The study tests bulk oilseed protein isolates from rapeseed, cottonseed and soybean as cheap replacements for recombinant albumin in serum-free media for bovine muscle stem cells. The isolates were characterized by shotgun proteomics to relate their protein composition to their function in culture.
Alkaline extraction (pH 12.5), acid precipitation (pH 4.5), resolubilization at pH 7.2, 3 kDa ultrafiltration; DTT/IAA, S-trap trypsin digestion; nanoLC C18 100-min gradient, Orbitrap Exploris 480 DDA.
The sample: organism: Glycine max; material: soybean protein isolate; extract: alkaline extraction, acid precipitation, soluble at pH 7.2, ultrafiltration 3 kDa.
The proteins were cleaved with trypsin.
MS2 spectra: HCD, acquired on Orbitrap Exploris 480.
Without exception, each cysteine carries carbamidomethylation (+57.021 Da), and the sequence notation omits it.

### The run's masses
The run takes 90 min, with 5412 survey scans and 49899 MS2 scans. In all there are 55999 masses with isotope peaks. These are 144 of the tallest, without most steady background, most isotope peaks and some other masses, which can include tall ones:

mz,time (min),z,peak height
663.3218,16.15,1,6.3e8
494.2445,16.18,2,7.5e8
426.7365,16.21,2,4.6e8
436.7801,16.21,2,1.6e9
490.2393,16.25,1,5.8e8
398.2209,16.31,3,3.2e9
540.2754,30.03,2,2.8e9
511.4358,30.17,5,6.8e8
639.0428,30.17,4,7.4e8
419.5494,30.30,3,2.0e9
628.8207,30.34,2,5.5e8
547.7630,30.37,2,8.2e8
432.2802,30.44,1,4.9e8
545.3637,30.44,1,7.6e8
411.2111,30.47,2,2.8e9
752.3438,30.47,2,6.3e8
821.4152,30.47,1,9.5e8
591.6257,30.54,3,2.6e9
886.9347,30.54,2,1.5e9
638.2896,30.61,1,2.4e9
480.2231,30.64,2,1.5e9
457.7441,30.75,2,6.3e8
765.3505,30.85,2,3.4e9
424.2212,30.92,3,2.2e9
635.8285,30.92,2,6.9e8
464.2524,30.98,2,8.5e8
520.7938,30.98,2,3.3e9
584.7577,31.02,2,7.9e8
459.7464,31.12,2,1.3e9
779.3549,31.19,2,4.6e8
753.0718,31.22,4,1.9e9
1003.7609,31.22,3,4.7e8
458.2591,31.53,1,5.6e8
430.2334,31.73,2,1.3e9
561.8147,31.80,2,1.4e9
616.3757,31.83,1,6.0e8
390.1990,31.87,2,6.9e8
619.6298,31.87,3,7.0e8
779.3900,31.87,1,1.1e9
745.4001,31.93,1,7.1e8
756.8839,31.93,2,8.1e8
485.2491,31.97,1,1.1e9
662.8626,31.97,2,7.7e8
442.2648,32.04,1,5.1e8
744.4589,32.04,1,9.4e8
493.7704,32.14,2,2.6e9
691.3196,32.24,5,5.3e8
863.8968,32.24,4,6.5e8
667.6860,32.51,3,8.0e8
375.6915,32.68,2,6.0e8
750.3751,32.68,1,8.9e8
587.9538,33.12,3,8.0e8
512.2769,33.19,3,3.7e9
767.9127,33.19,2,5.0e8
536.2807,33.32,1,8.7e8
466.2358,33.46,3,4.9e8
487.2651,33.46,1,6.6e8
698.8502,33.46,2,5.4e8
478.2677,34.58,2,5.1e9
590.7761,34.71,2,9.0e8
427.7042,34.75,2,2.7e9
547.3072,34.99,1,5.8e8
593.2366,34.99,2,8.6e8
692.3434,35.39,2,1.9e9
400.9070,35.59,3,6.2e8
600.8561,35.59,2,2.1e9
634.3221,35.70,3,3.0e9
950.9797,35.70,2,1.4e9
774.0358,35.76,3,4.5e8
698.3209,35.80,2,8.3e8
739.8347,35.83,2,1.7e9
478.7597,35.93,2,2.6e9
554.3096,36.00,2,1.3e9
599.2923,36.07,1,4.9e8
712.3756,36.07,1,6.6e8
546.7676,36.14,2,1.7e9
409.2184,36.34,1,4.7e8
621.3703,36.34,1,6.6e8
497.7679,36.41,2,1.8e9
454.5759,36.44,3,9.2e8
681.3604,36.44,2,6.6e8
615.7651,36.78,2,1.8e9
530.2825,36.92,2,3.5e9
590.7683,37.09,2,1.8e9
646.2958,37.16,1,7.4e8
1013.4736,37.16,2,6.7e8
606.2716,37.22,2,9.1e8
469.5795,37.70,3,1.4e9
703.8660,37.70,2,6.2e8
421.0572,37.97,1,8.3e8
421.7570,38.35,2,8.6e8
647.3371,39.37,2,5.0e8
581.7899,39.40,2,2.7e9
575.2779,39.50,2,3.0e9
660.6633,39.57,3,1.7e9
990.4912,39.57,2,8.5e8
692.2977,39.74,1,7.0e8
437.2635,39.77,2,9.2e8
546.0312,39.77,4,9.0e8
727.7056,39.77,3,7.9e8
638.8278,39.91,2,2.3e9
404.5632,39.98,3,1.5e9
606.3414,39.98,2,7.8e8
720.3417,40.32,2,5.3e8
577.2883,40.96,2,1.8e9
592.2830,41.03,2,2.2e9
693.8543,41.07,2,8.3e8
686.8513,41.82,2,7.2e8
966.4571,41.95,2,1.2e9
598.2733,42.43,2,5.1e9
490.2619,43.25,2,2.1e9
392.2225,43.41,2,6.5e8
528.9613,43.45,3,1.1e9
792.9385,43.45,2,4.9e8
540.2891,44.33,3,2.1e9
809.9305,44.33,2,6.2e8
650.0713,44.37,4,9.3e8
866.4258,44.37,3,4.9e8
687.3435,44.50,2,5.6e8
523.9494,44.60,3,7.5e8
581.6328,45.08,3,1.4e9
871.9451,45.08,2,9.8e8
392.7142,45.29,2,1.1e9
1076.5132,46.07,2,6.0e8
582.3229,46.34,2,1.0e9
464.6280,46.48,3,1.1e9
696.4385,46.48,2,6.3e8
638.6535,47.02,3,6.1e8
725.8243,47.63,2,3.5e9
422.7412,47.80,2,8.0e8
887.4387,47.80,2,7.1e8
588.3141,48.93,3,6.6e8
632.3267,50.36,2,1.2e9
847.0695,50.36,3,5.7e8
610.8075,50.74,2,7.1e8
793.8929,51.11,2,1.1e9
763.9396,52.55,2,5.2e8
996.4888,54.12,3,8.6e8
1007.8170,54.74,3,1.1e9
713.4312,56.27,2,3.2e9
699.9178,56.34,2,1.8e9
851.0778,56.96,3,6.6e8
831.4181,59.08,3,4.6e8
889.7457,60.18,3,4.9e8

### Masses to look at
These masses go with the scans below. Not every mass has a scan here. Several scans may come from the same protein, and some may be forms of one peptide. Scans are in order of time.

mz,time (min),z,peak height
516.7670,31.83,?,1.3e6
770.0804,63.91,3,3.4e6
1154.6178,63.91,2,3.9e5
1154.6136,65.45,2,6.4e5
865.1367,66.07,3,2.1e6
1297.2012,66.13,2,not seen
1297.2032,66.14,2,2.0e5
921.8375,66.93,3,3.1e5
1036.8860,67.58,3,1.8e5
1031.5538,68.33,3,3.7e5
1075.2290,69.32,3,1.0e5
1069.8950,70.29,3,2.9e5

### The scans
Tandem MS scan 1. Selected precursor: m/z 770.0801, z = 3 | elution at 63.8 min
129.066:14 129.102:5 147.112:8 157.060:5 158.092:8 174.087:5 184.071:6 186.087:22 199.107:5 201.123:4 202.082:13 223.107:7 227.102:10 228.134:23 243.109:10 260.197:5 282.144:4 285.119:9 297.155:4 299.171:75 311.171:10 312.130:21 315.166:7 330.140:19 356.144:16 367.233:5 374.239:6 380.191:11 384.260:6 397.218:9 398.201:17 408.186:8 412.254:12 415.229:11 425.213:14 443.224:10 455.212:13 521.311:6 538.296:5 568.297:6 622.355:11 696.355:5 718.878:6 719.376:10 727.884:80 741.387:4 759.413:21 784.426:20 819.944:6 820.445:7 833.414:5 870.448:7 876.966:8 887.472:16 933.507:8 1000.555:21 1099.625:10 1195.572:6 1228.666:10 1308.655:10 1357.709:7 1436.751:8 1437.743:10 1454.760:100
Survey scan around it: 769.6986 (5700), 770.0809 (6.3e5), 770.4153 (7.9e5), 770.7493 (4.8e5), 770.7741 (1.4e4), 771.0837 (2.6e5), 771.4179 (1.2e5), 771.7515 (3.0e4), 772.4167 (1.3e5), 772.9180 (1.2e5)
Peptide: GANSLLNALPEEVIQHTFNLK (0.99)
Source protein: Glycinin G1 (GY1, P04776) (or a close relative)
Assigned peaks:
129.066 14 b2
129.102 5 y1-H2O
147.112 8 y1
157.060 5 none
158.092 8 internal AN-CO
174.087 5 internal NS-CO
184.071 6 internal NS-H2O
186.087 22 internal AN
199.107 5 internal PE-CO
201.123 4 internal SL
202.082 13 internal NS
223.107 7 none
227.102 10 internal PE
228.134 23 internal LN
243.109 10 b3
260.197 5 y2
282.144 4 none
285.119 9 none
297.155 4 internal NSL-H2O
299.171 75 internal LNA
311.171 10 none
312.130 21 b4-H2O
315.166 7 internal NSL
330.140 19 b4
356.144 16 internal PEE
367.233 5 none
374.239 6 y3
380.191 11 none
384.260 6 none
397.218 9 none
398.201 17 none
408.186 8 none
412.254 12 internal LLNA
415.229 11 a5
425.213 14 b5-H2O
443.224 10 b5
455.212 13 internal PEEV
521.311 6 y4
538.296 5 b6-H2O
568.297 6 internal PEEVI
622.355 11 y5
696.355 5 internal PEEVIQ
718.878 6 y12-H2O++
719.376 10 y12-NH3++
727.884 80 y12++
741.387 4 b8
759.413 21 y6
784.426 20 y13++
819.944 6 y14++
820.445 7 y14++ M+1
833.414 5 none
870.448 7 y7-NH3
876.966 8 y15++
887.472 16 y7
933.507 8 y16++
1000.555 21 y8
1099.625 10 y9
1195.572 6 none
1228.666 10 y10
1308.655 10 none
1357.709 7 y11
1436.751 8 y12-H2O
1437.743 10 y12-NH3
1454.760 100 y12

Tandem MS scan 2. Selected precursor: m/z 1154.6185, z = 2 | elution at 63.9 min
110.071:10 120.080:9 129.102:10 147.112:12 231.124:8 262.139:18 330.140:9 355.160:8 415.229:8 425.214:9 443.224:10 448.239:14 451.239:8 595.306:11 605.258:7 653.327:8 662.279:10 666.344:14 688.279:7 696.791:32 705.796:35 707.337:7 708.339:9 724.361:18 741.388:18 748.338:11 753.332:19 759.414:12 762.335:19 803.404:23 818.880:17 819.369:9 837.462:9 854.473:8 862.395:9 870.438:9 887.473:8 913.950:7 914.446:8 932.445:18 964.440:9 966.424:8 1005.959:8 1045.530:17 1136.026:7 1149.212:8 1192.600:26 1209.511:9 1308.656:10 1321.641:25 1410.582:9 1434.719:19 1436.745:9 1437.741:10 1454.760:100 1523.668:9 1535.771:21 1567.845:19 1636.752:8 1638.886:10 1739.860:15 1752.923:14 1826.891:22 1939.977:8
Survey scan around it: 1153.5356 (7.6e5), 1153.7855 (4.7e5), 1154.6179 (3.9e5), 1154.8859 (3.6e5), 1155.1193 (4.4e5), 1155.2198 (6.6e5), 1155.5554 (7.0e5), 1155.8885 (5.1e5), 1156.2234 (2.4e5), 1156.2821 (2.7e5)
Same neutral mass as scan 1, at another charge and at about the same time. Shared peaks include scan 1's b4, b5, b8, y1, y6, y7 and y12.
Peptide: GANSLLNALPEEVIQHTFNLK (0.99)
Source protein: Glycinin G1 (GY1, P04776) (or a close relative)
Assigned peaks:
110.071 10 imm H
120.080 9 imm F
129.102 10 y1-H2O
147.112 12 y1
231.124 8 none
262.139 18 none
330.140 9 b4
355.160 8 none
415.229 8 a5
425.214 9 b5-H2O
443.224 10 b5
448.239 14 none
451.239 8 none
595.306 11 none
605.258 7 none
653.327 8 b7-NH3
662.279 10 none
666.344 14 none
688.279 7 none
696.791 32 none
705.796 35 none
707.337 7 none
708.339 9 none
724.361 18 b8-NH3
741.388 18 b8
748.338 11 none
753.332 19 none
759.414 12 y6
762.335 19 none
803.404 23 none
818.880 17 none
819.369 9 none
837.462 9 none
854.473 8 b9
862.395 9 none
870.438 9 y7-NH3
887.473 8 y7
913.950 7 none
914.446 8 none
932.445 18 none
964.440 9 none
966.424 8 none
1005.959 8 none
1045.530 17 none
1136.026 7 none
1149.212 8 none
1192.600 26 none
1209.511 9 none
1308.656 10 none
1321.641 25 none
1410.582 9 none
1434.719 19 none
1436.745 9 y12-H2O
1437.741 10 y12-NH3
1454.760 100 y12
1523.668 9 none
1535.771 21 none
1567.845 19 y13
1636.752 8 none
1638.886 10 y14
1739.860 15 none
1752.923 14 y15
1826.891 22 none
1939.977 8 none

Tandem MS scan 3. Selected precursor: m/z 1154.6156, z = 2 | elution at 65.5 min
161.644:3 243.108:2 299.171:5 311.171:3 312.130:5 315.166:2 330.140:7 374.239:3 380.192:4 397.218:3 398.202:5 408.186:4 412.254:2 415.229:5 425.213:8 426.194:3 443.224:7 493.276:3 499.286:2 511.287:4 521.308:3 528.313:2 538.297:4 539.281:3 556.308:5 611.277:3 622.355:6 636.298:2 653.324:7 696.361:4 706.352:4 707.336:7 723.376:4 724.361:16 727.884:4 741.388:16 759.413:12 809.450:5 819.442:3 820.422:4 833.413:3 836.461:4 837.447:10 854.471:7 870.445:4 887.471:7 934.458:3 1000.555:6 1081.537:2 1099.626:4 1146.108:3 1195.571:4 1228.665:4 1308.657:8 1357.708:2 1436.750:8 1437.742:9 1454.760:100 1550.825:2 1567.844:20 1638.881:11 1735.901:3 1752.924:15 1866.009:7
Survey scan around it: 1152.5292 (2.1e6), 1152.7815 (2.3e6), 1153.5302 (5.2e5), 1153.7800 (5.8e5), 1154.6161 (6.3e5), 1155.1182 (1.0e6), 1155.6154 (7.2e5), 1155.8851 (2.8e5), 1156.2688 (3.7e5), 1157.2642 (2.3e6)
The same neutral mass as scan 1, in a different charge state, but 2 min later. The peaks in common include scan 1's y6, y7, y8, y9, y10, y11, y12 and y12++.
Peptide: GANSLLNALPEEVIQHTFNLK (0.99)
Source protein: Glycinin G1 (GY1, P04776) (or a close relative)
Assigned peaks:
161.644 3 none
243.108 2 b3
299.171 5 internal LNA
311.171 3 none
312.130 5 b4-H2O
315.166 2 internal NSL
330.140 7 b4
374.239 3 y3
380.192 4 none
397.218 3 none
398.202 5 none
408.186 4 none
412.254 2 internal LLNA
415.229 5 a5
425.213 8 b5-H2O
426.194 3 b5-NH3
443.224 7 b5
493.276 3 none
499.286 2 none
511.287 4 none
521.308 3 y4
528.313 2 a6
538.297 4 b6-H2O
539.281 3 b6-NH3
556.308 5 b6
611.277 3 none
622.355 6 y5
636.298 2 none
653.324 7 b7-NH3
696.361 4 none
706.352 4 none
707.336 7 none
723.376 4 b8-H2O
724.361 16 b8-NH3
727.884 4 y12++
741.388 16 b8
759.413 12 y6
809.450 5 none
819.442 3 none
820.422 4 none
833.413 3 none
836.461 4 b9-H2O
837.447 10 b9-NH3
854.471 7 b9
870.445 4 y7-NH3
887.471 7 y7
934.458 3 none
1000.555 6 y8
1081.537 2 none
1099.626 4 y9
1146.108 3 p-NH3++
1195.571 4 none
1228.665 4 y10
1308.657 8 none
1357.708 2 y11
1436.750 8 y12-H2O
1437.742 9 y12-NH3
1454.760 100 y12
1550.825 2 y13-NH3
1567.844 20 y13
1638.881 11 y14
1735.901 3 y15-NH3
1752.924 15 y15
1866.009 7 y16

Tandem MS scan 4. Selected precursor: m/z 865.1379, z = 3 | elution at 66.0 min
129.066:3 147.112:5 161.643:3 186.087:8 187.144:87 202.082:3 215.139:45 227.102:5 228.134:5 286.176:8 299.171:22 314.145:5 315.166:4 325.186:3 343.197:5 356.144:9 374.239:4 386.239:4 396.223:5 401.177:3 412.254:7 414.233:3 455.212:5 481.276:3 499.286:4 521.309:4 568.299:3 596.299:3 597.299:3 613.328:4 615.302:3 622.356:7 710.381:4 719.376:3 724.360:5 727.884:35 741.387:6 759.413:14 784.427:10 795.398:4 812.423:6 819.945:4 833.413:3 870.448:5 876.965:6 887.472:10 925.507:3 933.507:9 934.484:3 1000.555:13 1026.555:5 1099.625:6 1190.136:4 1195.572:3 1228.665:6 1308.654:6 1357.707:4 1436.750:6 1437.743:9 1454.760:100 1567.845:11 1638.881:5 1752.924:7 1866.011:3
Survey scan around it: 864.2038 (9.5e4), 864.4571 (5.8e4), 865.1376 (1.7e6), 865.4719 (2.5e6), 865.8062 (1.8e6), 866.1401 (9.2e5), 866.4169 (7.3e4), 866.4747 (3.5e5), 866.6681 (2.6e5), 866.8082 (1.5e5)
Against scan 2, this peptide measures about 285.17 Da heavier. Shared peaks include that scan's y1, y6, y7, y12, y13, y14 and y15. Shifted by that mass: that scan's b4 to 615.30 (b7 here), b8 to 1026.56 (b11 here).
Peptide: TLAGANSLLNALPEEVIQHTFNLK (0.99)
Source protein: Glycinin G1 (GY1, P04776)
Assigned peaks:
129.066 3 internal AG
147.112 5 y1
161.643 3 none
186.087 8 internal AN
187.144 87 a2
202.082 3 internal NS
215.139 45 b2
227.102 5 internal PE
228.134 5 internal LN
286.176 8 b3
299.171 22 internal LNA
314.145 5 internal AGAN
315.166 4 internal NSL
325.186 3 b4-H2O
343.197 5 b4
356.144 9 internal PEE
374.239 4 y3
386.239 4 a5
396.223 5 b5-H2O
401.177 3 none
412.254 7 internal LLNA
414.233 3 b5
455.212 5 internal PEEV
481.276 3 none
499.286 4 none
521.309 4 y4
568.299 3 internal PEEVI
596.299 3 none
597.299 3 b7-H2O
613.328 4 none
615.302 3 b7
622.356 7 y5
710.381 4 b8-H2O
719.376 3 y12-NH3++
724.360 5 none
727.884 35 y12++
741.387 6 none
759.413 14 y6
784.427 10 y13++
795.398 4 none
812.423 6 none
819.945 4 y14++
833.413 3 none
870.448 5 y7-NH3
876.965 6 y15++
887.472 10 y7
925.507 3 none
933.507 9 y16++
934.484 3 none
1000.555 13 y8
1026.555 5 b11
1099.625 6 y9
1190.136 4 y22++
1195.572 3 none
1228.665 6 y10
1308.654 6 none
1357.707 4 y11
1436.750 6 y12-H2O
1437.743 9 y12-NH3
1454.760 100 y12
1567.845 11 y13
1638.881 5 y14
1752.924 7 y15
1866.011 3 y16

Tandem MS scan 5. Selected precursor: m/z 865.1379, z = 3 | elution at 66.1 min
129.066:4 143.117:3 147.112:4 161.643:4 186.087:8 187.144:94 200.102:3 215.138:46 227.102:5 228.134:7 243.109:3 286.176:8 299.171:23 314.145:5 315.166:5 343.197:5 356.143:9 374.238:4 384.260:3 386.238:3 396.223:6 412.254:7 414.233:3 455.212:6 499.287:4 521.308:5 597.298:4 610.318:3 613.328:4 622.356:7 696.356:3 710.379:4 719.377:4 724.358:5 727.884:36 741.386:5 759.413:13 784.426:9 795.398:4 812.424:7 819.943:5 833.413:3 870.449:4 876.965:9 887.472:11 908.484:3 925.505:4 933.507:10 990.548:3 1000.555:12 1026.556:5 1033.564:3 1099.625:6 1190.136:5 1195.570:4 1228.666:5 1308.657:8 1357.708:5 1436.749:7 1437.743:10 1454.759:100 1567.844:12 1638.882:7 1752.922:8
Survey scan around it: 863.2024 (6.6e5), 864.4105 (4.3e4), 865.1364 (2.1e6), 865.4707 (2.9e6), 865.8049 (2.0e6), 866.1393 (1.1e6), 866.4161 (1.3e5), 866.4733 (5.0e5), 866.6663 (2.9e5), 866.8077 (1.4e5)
The same precursor as scan 4 and at about the same time. Shared peaks include that scan's y13, y13++, y14, y14++, y15, y15++, y16++ and y22++.
Peptide: TLAGANSLLNALPEEVIQHTFNLK (0.99)
Source protein: Glycinin G1 (GY1, P04776)
Assigned peaks:
129.066 4 internal AG
143.117 3 none
147.112 4 y1
161.643 4 none
186.087 8 internal AN
187.144 94 a2
200.102 3 internal AGA
215.138 46 b2
227.102 5 internal PE
228.134 7 internal LN
243.109 3 internal GAN
286.176 8 b3
299.171 23 internal LNA
314.145 5 internal AGAN
315.166 5 internal NSL
343.197 5 b4
356.143 9 internal PEE
374.238 4 y3
384.260 3 none
386.238 3 a5
396.223 6 b5-H2O
412.254 7 internal LLNA
414.233 3 b5
455.212 6 internal PEEV
499.287 4 none
521.308 5 y4
597.298 4 b7-H2O
610.318 3 none
613.328 4 none
622.356 7 y5
696.356 3 internal PEEVIQ
710.379 4 b8-H2O
719.377 4 y12-NH3++
724.358 5 none
727.884 36 y12++
741.386 5 none
759.413 13 y6
784.426 9 y13++
795.398 4 none
812.424 7 none
819.943 5 y14++
833.413 3 none
870.449 4 y7-NH3
876.965 9 y15++
887.472 11 y7
908.484 3 none
925.505 4 none
933.507 10 y16++
990.548 3 none
1000.555 12 y8
1026.556 5 b11
1033.564 3 y18++
1099.625 6 y9
1190.136 5 y22++
1195.570 4 none
1228.666 5 y10
1308.657 8 none
1357.708 5 y11
1436.749 7 y12-H2O
1437.743 10 y12-NH3
1454.759 100 y12
1567.844 12 y13
1638.882 7 y14
1752.922 8 y15

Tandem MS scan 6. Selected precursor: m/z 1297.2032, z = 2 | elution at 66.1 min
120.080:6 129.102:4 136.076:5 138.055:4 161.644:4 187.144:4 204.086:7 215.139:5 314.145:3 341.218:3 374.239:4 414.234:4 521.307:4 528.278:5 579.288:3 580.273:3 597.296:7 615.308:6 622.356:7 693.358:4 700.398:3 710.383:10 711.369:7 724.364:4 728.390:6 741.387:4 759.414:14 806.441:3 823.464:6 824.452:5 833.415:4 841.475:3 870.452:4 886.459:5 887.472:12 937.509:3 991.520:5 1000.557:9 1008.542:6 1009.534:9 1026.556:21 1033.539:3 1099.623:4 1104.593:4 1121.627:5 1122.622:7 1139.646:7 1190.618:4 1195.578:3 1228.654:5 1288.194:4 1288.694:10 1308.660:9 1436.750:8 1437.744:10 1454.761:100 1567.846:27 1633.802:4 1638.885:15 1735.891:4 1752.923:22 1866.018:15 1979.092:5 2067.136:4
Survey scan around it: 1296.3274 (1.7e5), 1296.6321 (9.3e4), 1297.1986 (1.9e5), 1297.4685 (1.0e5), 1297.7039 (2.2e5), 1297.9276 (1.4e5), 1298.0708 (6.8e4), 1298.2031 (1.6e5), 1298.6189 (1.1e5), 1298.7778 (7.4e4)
The same neutral mass as scan 4, in a different charge state and at about the same time. The peaks in common include that scan's y7, y8, y9, y12, y13, y14, y15 and y16.
Peptide: TLAGANSLLNALPEEVIQHTFNLK (0.99)
Source protein: Glycinin G1 (GY1, P04776)
Assigned peaks:
120.080 6 imm F
129.102 4 y1-H2O
136.076 5 none
138.055 4 none
161.644 4 none
187.144 4 a2
204.086 7 none
215.139 5 b2
314.145 3 internal AGAN
341.218 3 internal LLN
374.239 4 y3
414.234 4 b5
521.307 4 y4
528.278 5 b6
579.288 3 none
580.273 3 none
597.296 7 b7-H2O
615.308 6 b7
622.356 7 y5
693.358 4 none
700.398 3 a8
710.383 10 b8-H2O
711.369 7 b8-NH3
724.364 4 none
728.390 6 b8
741.387 4 none
759.414 14 y6
806.441 3 none
823.464 6 b9-H2O
824.452 5 b9-NH3
833.415 4 none
841.475 3 b9
870.452 4 y7-NH3
886.459 5 none
887.472 12 y7
937.509 3 b10-H2O
991.520 5 none
1000.557 9 y8
1008.542 6 b11-H2O
1009.534 9 b11-NH3
1026.556 21 b11
1033.539 3 none
1099.623 4 y9
1104.593 4 none
1121.627 5 b12-H2O
1122.622 7 b12-NH3
1139.646 7 b12
1190.618 4 none
1195.578 3 none
1228.654 5 none
1288.194 4 p-H2O++
1288.694 10 p-NH3++
1308.660 9 none
1436.750 8 y12-H2O
1437.744 10 y12-NH3
1454.761 100 y12
1567.846 27 y13
1633.802 4 none
1638.885 15 y14
1735.891 4 y15-NH3
1752.923 22 y15
1866.018 15 y16
1979.092 5 y17
2067.136 4 none

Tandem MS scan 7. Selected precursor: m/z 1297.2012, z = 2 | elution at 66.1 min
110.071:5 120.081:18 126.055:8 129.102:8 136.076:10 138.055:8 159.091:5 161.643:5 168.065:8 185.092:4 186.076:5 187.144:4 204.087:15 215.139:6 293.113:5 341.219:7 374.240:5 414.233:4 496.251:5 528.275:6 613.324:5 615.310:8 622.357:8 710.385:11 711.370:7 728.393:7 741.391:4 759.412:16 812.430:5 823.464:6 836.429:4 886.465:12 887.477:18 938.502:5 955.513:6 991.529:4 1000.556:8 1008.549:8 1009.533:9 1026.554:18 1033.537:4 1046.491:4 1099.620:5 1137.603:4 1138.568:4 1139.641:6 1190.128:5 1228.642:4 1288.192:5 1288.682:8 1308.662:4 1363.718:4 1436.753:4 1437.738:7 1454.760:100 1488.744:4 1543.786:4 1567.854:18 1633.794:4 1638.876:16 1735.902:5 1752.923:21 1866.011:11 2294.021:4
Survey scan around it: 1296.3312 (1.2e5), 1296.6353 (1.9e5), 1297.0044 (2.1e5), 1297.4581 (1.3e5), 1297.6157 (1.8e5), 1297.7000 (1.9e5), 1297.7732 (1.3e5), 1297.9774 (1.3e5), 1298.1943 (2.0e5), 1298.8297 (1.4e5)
The same precursor as scan 6 and at about the same time. Shared peaks include that scan's y7, y8, y9, y12, y13, y14, y15 and y16.
Peptide: TLAGANSLLNALPEEVIQHTFNLK (0.99)
Source protein: Glycinin G1 (GY1, P04776)
Assigned peaks:
110.071 5 imm H
120.081 18 imm F
126.055 8 none
129.102 8 y1-H2O
136.076 10 none
138.055 8 none
159.091 5 none
161.643 5 none
168.065 8 none
185.092 4 none
186.076 5 none
187.144 4 a2
204.087 15 none
215.139 6 b2
293.113 5 none
341.219 7 internal LLN
374.240 5 y3
414.233 4 b5
496.251 5 none
528.275 6 b6
613.324 5 none
615.310 8 b7
622.357 8 y5
710.385 11 b8-H2O
711.370 7 b8-NH3
728.393 7 b8
741.391 4 y6-H2O
759.412 16 y6
812.430 5 none
823.464 6 b9-H2O
836.429 4 none
886.465 12 none
887.477 18 y7
938.502 5 b10-NH3
955.513 6 b10
991.529 4 none
1000.556 8 y8
1008.549 8 b11-H2O
1009.533 9 b11-NH3
1026.554 18 b11
1033.537 4 none
1046.491 4 none
1099.620 5 y9
1137.603 4 none
1138.568 4 none
1139.641 6 b12
1190.128 5 y22++
1228.642 4 none
1288.192 5 p-H2O++
1288.682 8 p-NH3++
1308.662 4 none
1363.718 4 none
1436.753 4 y12-H2O
1437.738 7 y12-NH3
1454.760 100 y12
1488.744 4 none
1543.786 4 none
1567.854 18 y13
1633.794 4 none
1638.876 16 y14
1735.902 5 y15-NH3
1752.923 21 y15
1866.011 11 y16
2294.021 4 none

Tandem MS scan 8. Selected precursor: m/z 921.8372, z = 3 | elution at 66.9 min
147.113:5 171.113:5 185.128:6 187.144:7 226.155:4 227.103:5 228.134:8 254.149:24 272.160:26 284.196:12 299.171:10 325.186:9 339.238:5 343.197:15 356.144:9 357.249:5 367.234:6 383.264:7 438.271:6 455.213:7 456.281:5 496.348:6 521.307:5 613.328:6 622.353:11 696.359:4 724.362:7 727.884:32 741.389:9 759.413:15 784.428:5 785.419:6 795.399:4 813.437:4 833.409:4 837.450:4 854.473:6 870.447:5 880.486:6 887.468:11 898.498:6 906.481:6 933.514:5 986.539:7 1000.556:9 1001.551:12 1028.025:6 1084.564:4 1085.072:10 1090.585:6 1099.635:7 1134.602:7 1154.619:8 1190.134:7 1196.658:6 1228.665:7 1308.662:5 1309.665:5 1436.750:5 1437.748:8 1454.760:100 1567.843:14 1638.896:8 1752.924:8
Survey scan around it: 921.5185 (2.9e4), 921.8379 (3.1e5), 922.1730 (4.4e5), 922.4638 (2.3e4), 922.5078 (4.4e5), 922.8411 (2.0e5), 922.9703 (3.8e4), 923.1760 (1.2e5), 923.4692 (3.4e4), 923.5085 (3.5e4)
Compared with scan 4, this peptide measures about 170.10 Da heavier. Shared peaks include scan 4's y12, y12++, y13, y13++, y14, y15, y16++ and y22++. Shifted by that mass: that scan's b3 to 456.28 (b5 here), b11 to 1196.66 (b13 here).
Peptide: IGTLAGANSLLNALPEEVIQHTFNLK (0.99)
Source protein: Glycinin G1 (GY1, P04776)
Assigned peaks:
147.113 5 y1
171.113 5 b2
185.128 6 internal LA
187.144 7 none
226.155 4 none
227.103 5 internal PE
228.134 8 internal LN
254.149 24 b3-H2O
272.160 26 b3
284.196 12 none
299.171 10 internal LNA
325.186 9 none
339.238 5 none
343.197 15 internal GTLA
356.144 9 internal PEE
357.249 5 none
367.234 6 b4-H2O
383.264 7 none
438.271 6 b5-H2O
455.213 7 internal PEEV
456.281 5 b5
496.348 6 none
521.307 5 y4
613.328 6 none
622.353 11 y5
696.359 4 internal PEEVIQ
724.362 7 none
727.884 32 y12++
741.389 9 none
759.413 15 y6
784.428 5 y13++
785.419 6 b9
795.399 4 none
813.437 4 none
833.409 4 none
837.450 4 none
854.473 6 none
870.447 5 y7-NH3
880.486 6 b10-H2O
887.468 11 y7
898.498 6 b10
906.481 6 none
933.514 5 y16++
986.539 7 none
1000.556 9 y8
1001.551 12 none
1028.025 6 none
1084.564 4 none
1085.072 10 none
1090.585 6 y19++
1099.635 7 y9
1134.602 7 none
1154.619 8 y21++
1190.134 7 y22++
1196.658 6 b13
1228.665 7 y10
1308.662 5 none
1309.665 5 none
1436.750 5 y12-H2O
1437.748 8 y12-NH3
1454.760 100 y12
1567.843 14 y13
1638.896 8 y14
1752.924 8 y15

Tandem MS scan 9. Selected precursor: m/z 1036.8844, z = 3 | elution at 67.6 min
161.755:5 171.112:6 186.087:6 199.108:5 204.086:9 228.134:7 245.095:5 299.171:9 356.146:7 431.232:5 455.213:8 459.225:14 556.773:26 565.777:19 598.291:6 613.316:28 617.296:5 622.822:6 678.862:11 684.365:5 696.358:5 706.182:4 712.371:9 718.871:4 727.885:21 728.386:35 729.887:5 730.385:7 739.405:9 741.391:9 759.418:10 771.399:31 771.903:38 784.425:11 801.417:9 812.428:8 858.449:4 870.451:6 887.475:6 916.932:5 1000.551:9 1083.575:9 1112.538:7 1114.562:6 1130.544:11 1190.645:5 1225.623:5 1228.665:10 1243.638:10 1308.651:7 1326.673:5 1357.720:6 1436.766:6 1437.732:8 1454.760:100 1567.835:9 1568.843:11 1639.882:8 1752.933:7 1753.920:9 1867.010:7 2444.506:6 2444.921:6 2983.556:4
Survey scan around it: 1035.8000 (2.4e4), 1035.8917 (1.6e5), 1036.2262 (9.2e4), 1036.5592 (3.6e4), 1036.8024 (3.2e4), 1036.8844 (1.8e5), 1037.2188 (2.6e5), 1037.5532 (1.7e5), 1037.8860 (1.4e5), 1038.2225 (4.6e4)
Relative to scan 8, the neutral mass is about 345.14 Da heavier. Recurring here: scan 8's y7, y8, y10, y12, y12++, y13, y13++ and y15. Shifted by that mass: that scan's b3 to 617.30 (b6 here), b5 to 801.42 (b8 here), b9 to 1130.54 (b12 here), b10 to 1243.64 (b13 here).
Peptide: TPM[Oxidation]IGTLAGANSLLNALPEEVIQHTFNLK (0.98)
Source protein: Glycinin G1 (GY1, P04776)
Assigned peaks:
161.755 5 none
171.112 6 a2
186.087 6 internal AN
199.108 5 b2
204.086 9 none
228.134 7 internal LN
245.095 5 internal PM[Oxidation]
299.171 9 internal LNA
356.146 7 internal PEE
431.232 5 a4
455.213 8 internal PEEV
459.225 14 b4
556.773 26 none
565.777 19 none
598.291 6 none
613.316 28 none
617.296 5 b6
622.822 6 none
678.862 11 none
684.365 5 none
696.358 5 internal PEEVIQ
706.182 4 none
712.371 9 b7-H2O
718.871 4 y12-H2O++
727.885 21 y12++
728.386 35 y12++ M+1
729.887 5 none
730.385 7 b7
739.405 9 none
741.391 9 y6-H2O
759.418 10 y6
771.399 31 none
771.903 38 none
784.425 11 y13++
801.417 9 b8
812.428 8 none
858.449 4 b9
870.451 6 y7-NH3
887.475 6 y7
916.932 5 none
1000.551 9 y8
1083.575 9 none
1112.538 7 b12-H2O
1114.562 6 none
1130.544 11 b12
1190.645 5 none
1225.623 5 b13-H2O
1228.665 10 y10
1243.638 10 b13
1308.651 7 none
1326.673 5 none
1357.720 6 y11
1436.766 6 y12-H2O
1437.732 8 y12-NH3
1454.760 100 y12
1567.835 9 y13
1568.843 11 y13 M+1
1639.882 8 none
1752.933 7 y15
1753.920 9 none
1867.010 7 none
2444.506 6 none
2444.921 6 none
2983.556 4 none

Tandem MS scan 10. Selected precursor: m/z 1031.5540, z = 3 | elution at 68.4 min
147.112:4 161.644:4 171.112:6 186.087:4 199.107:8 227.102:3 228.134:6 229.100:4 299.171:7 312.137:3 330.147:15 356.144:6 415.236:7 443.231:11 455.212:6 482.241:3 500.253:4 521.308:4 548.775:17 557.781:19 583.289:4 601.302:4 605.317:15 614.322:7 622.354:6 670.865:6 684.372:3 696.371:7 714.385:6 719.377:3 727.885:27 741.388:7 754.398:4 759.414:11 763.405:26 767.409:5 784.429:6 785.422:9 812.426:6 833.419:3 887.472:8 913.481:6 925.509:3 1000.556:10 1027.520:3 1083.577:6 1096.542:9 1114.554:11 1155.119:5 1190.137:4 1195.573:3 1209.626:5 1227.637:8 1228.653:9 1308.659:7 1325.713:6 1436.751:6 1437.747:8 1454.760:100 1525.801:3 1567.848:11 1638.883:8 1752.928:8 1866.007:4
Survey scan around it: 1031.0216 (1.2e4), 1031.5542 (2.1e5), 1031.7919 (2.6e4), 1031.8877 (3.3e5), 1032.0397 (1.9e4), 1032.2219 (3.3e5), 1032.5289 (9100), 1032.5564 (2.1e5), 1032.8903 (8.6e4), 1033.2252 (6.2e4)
Against scan 9, this peptide measures about 15.99 Da lighter. The peaks in common include scan 9's b2, y6, y7, y8, y12++, y13, y13++ and y15. Shifted by that mass: scan 9's b4 to 443.23, b6 to 601.30, b7 to 714.39, b8 to 785.42, b12 to 1114.55.
Peptide: TPMIGTLAGANSLLNALPEEVIQHTFNLK (0.90); PTMIGTLAGANSLLNALPEEVIQHTFNLK (0.05)
The order of two neighbouring residues is in doubt.
Source protein: Glycinin G1 (GY1, P04776)
Assigned peaks under the best match:
147.112 4 y1
161.644 4 none
171.112 6 a2
186.087 4 internal AN
199.107 8 b2
227.102 3 internal PE
228.134 6 internal LN
229.100 4 internal PM
299.171 7 internal LNA
312.137 3 b3-H2O
330.147 15 b3
356.144 6 internal PEE
415.236 7 a4
443.231 11 b4
455.212 6 internal PEEV
482.241 3 b5-H2O
500.253 4 b5
521.308 4 y4
548.775 17 none
557.781 19 none
583.289 4 b6-H2O
601.302 4 b6
605.317 15 none
614.322 7 none
622.354 6 y5
670.865 6 none
684.372 3 none
696.371 7 b7-H2O
714.385 6 b7
719.377 3 y12-NH3++
727.885 27 y12++
741.388 7 none
754.398 4 none
759.414 11 y6
763.405 26 none
767.409 5 b8-H2O
784.429 6 y13++
785.422 9 b8
812.426 6 none
833.419 3 none
887.472 8 y7
913.481 6 b10
925.509 3 none
1000.556 10 y8
1027.520 3 b11
1083.577 6 none
1096.542 9 b12-H2O
1114.554 11 b12
1155.119 5 none
1190.137 4 y22++
1195.573 3 none
1209.626 5 b13-H2O
1227.637 8 b13
1228.653 9 none
1308.659 7 none
1325.713 6 y25++
1436.751 6 b15-H2O
1437.747 8 b15-NH3
1454.760 100 b15
1525.801 3 b16
1567.848 11 y13
1638.883 8 b17
1752.928 8 y15
1866.007 4 y16

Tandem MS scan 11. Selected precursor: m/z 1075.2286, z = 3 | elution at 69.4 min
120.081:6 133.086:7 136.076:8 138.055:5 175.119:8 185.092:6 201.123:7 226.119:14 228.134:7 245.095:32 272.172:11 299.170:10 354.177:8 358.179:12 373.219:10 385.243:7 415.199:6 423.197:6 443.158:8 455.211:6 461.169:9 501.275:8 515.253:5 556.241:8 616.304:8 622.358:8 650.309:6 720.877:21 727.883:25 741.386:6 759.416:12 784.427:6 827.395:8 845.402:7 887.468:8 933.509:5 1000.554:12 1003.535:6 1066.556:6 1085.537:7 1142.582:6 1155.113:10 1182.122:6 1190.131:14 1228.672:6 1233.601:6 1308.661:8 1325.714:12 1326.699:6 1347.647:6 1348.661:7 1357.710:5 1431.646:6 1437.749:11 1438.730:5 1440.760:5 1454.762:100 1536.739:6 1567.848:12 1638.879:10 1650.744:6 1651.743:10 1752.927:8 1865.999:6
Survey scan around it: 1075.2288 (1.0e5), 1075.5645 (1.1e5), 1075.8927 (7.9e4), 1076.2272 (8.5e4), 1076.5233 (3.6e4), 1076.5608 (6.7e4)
Relative to scan 9, this peptide measures about 115.03 Da heavier. The peaks in common include scan 9's y8, y10, y11, y12, y12++, y13, y13++ and y15. Moved by the same mass: scan 9's b7 to 845.40 (b8 here).
Peptide: DTPM[Oxidation]IGTLAGANSLLNALPEEVIQHTFNLK (0.85); DTP[Oxidation]MIGTLAGANSLLNALPEEVIQHTFNLK (0.05)
Same sequence; the site is what is uncertain.
Source protein: Glycinin G1 (GY1, P04776)
Assigned peaks under the best match:
120.081 6 imm F
133.086 7 none
136.076 8 none
138.055 5 none
175.119 8 none
185.092 6 none
201.123 7 internal SL
226.119 14 none
228.134 7 internal LN
245.095 32 internal PM[Oxidation]
272.172 11 none
299.170 10 internal LNA
354.177 8 none
358.179 12 internal PM[Oxidation]I
373.219 10 none
385.243 7 internal IGTL
415.199 6 internal PM[Oxidation]IG
423.197 6 none
443.158 8 b4-H2O
455.211 6 internal PEEV
461.169 9 b4
501.275 8 none
515.253 5 none
556.241 8 b5-H2O
616.304 8 none
622.358 8 y5
650.309 6 none
720.877 21 none
727.883 25 y12++
741.386 6 none
759.416 12 y6
784.427 6 y13++
827.395 8 b8-H2O
845.402 7 b8
887.468 8 y7
933.509 5 y16++
1000.554 12 y8
1003.535 6 none
1066.556 6 none
1085.537 7 none
1142.582 6 none
1155.113 10 none
1182.122 6 none
1190.131 14 y22++
1228.672 6 y10
1233.601 6 none
1308.661 8 none
1325.714 12 y25++
1326.699 6 none
1347.647 6 none
1348.661 7 none
1357.710 5 y11
1431.646 6 none
1437.749 11 y12-NH3
1438.730 5 none
1440.760 5 none
1454.762 100 y12
1536.739 6 none
1567.848 12 y13
1638.879 10 y14
1650.744 6 none
1651.743 10 none
1752.927 8 y15
1865.999 6 y16

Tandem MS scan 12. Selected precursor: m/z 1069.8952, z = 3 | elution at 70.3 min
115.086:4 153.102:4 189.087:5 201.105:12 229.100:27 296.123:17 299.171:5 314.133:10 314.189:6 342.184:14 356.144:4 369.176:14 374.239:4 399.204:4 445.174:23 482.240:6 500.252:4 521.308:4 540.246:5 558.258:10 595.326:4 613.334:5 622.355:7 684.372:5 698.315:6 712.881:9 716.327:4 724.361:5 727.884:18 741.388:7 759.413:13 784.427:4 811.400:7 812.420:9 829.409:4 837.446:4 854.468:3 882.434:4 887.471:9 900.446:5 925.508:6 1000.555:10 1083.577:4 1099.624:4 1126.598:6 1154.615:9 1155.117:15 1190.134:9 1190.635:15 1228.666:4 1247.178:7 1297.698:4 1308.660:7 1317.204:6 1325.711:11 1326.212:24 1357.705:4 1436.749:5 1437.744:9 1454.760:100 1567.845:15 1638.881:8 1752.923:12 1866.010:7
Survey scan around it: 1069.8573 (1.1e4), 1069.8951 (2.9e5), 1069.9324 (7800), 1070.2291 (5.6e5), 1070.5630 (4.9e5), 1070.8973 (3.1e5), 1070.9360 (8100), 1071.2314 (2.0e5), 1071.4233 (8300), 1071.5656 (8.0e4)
Against scan 11, the neutral mass is about 16.00 Da lighter. The peaks in common include scan 11's y12++, y13, y13++, y14, y15, y16, y22++ and y25++. Moved by the same mass: scan 11's b4 to 445.17, b8 to 829.41.
Peptide: DTPMIGTLAGANSLLNALPEEVIQHTFNLK (0.99)
Source protein: Glycinin G1 (GY1, P04776)
Assigned peaks:
115.086 4 none
153.102 4 none
189.087 5 a2
201.105 12 internal PM-CO
229.100 27 internal PM
296.123 17 b3-H2O
299.171 5 internal LNA
314.133 10 b3
314.189 6 none
342.184 14 internal PMI
356.144 4 internal PEE
369.176 14 none
374.239 4 y3
399.204 4 internal PMIG
445.174 23 b4
482.240 6 none
500.252 4 internal PMIGT
521.308 4 y4
540.246 5 b5-H2O
558.258 10 b5
595.326 4 none
613.334 5 internal PMIGTL
622.355 7 y5
684.372 5 none
698.315 6 b7-H2O
712.881 9 none
716.327 4 b7
724.361 5 none
727.884 18 y12++
741.388 7 none
759.413 13 y6
784.427 4 y13++
811.400 7 b8-H2O
812.420 9 none
829.409 4 b8
837.446 4 none
854.468 3 none
882.434 4 b9-H2O
887.471 9 y7
900.446 5 b9
925.508 6 none
1000.555 10 y8
1083.577 4 none
1099.624 4 y9
1126.598 6 none
1154.615 9 y21++
1155.117 15 y21++ M+1
1190.134 9 y22++
1190.635 15 y22++ M+1
1228.666 4 y10
1247.178 7 none
1297.698 4 none
1308.660 7 none
1317.204 6 y25-NH3++
1325.711 11 y25++
1326.212 24 y25++ M+1
1357.705 4 y11
1436.749 5 y12-H2O
1437.744 9 b15-H2O
1454.760 100 y12
1567.845 15 y13
1638.881 8 y14
1752.923 12 y15
1866.010 7 y16

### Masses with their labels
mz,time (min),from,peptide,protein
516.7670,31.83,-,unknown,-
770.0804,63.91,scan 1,GANSLLNALPEEVIQHTFNLK,GY1 (or a close relative)
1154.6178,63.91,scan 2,GANSLLNALPEEVIQHTFNLK,GY1 (or a close relative)
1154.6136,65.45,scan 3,GANSLLNALPEEVIQHTFNLK,GY1 (or a close relative)
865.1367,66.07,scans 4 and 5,TLAGANSLLNALPEEVIQHTFNLK,GY1
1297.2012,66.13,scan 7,TLAGANSLLNALPEEVIQHTFNLK,GY1
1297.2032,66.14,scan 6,TLAGANSLLNALPEEVIQHTFNLK,GY1
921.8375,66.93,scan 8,IGTLAGANSLLNALPEEVIQHTFNLK,GY1
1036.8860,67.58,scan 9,TPM[Oxidation]IGTLAGANSLLNALPEEVIQHTFNLK,GY1
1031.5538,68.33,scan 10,TPMIGTLAGANSLLNALPEEVIQHTFNLK,GY1
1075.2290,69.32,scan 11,DTPM[Oxidation]IGTLAGANSLLNALPEEVIQHTFNLK (site uncertain),GY1
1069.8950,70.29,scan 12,DTPMIGTLAGANSLLNALPEEVIQHTFNLK,GY1

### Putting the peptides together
- Scans 1, 2, 3, 4, 5, 6, 7, 8, 9, 10, 11 and 12: 5 peptides of Glycinin G1 (GY1, P04776). These scans cover residues 438-467 of its 495 residues. 1 of the peptides could also come from a close relative.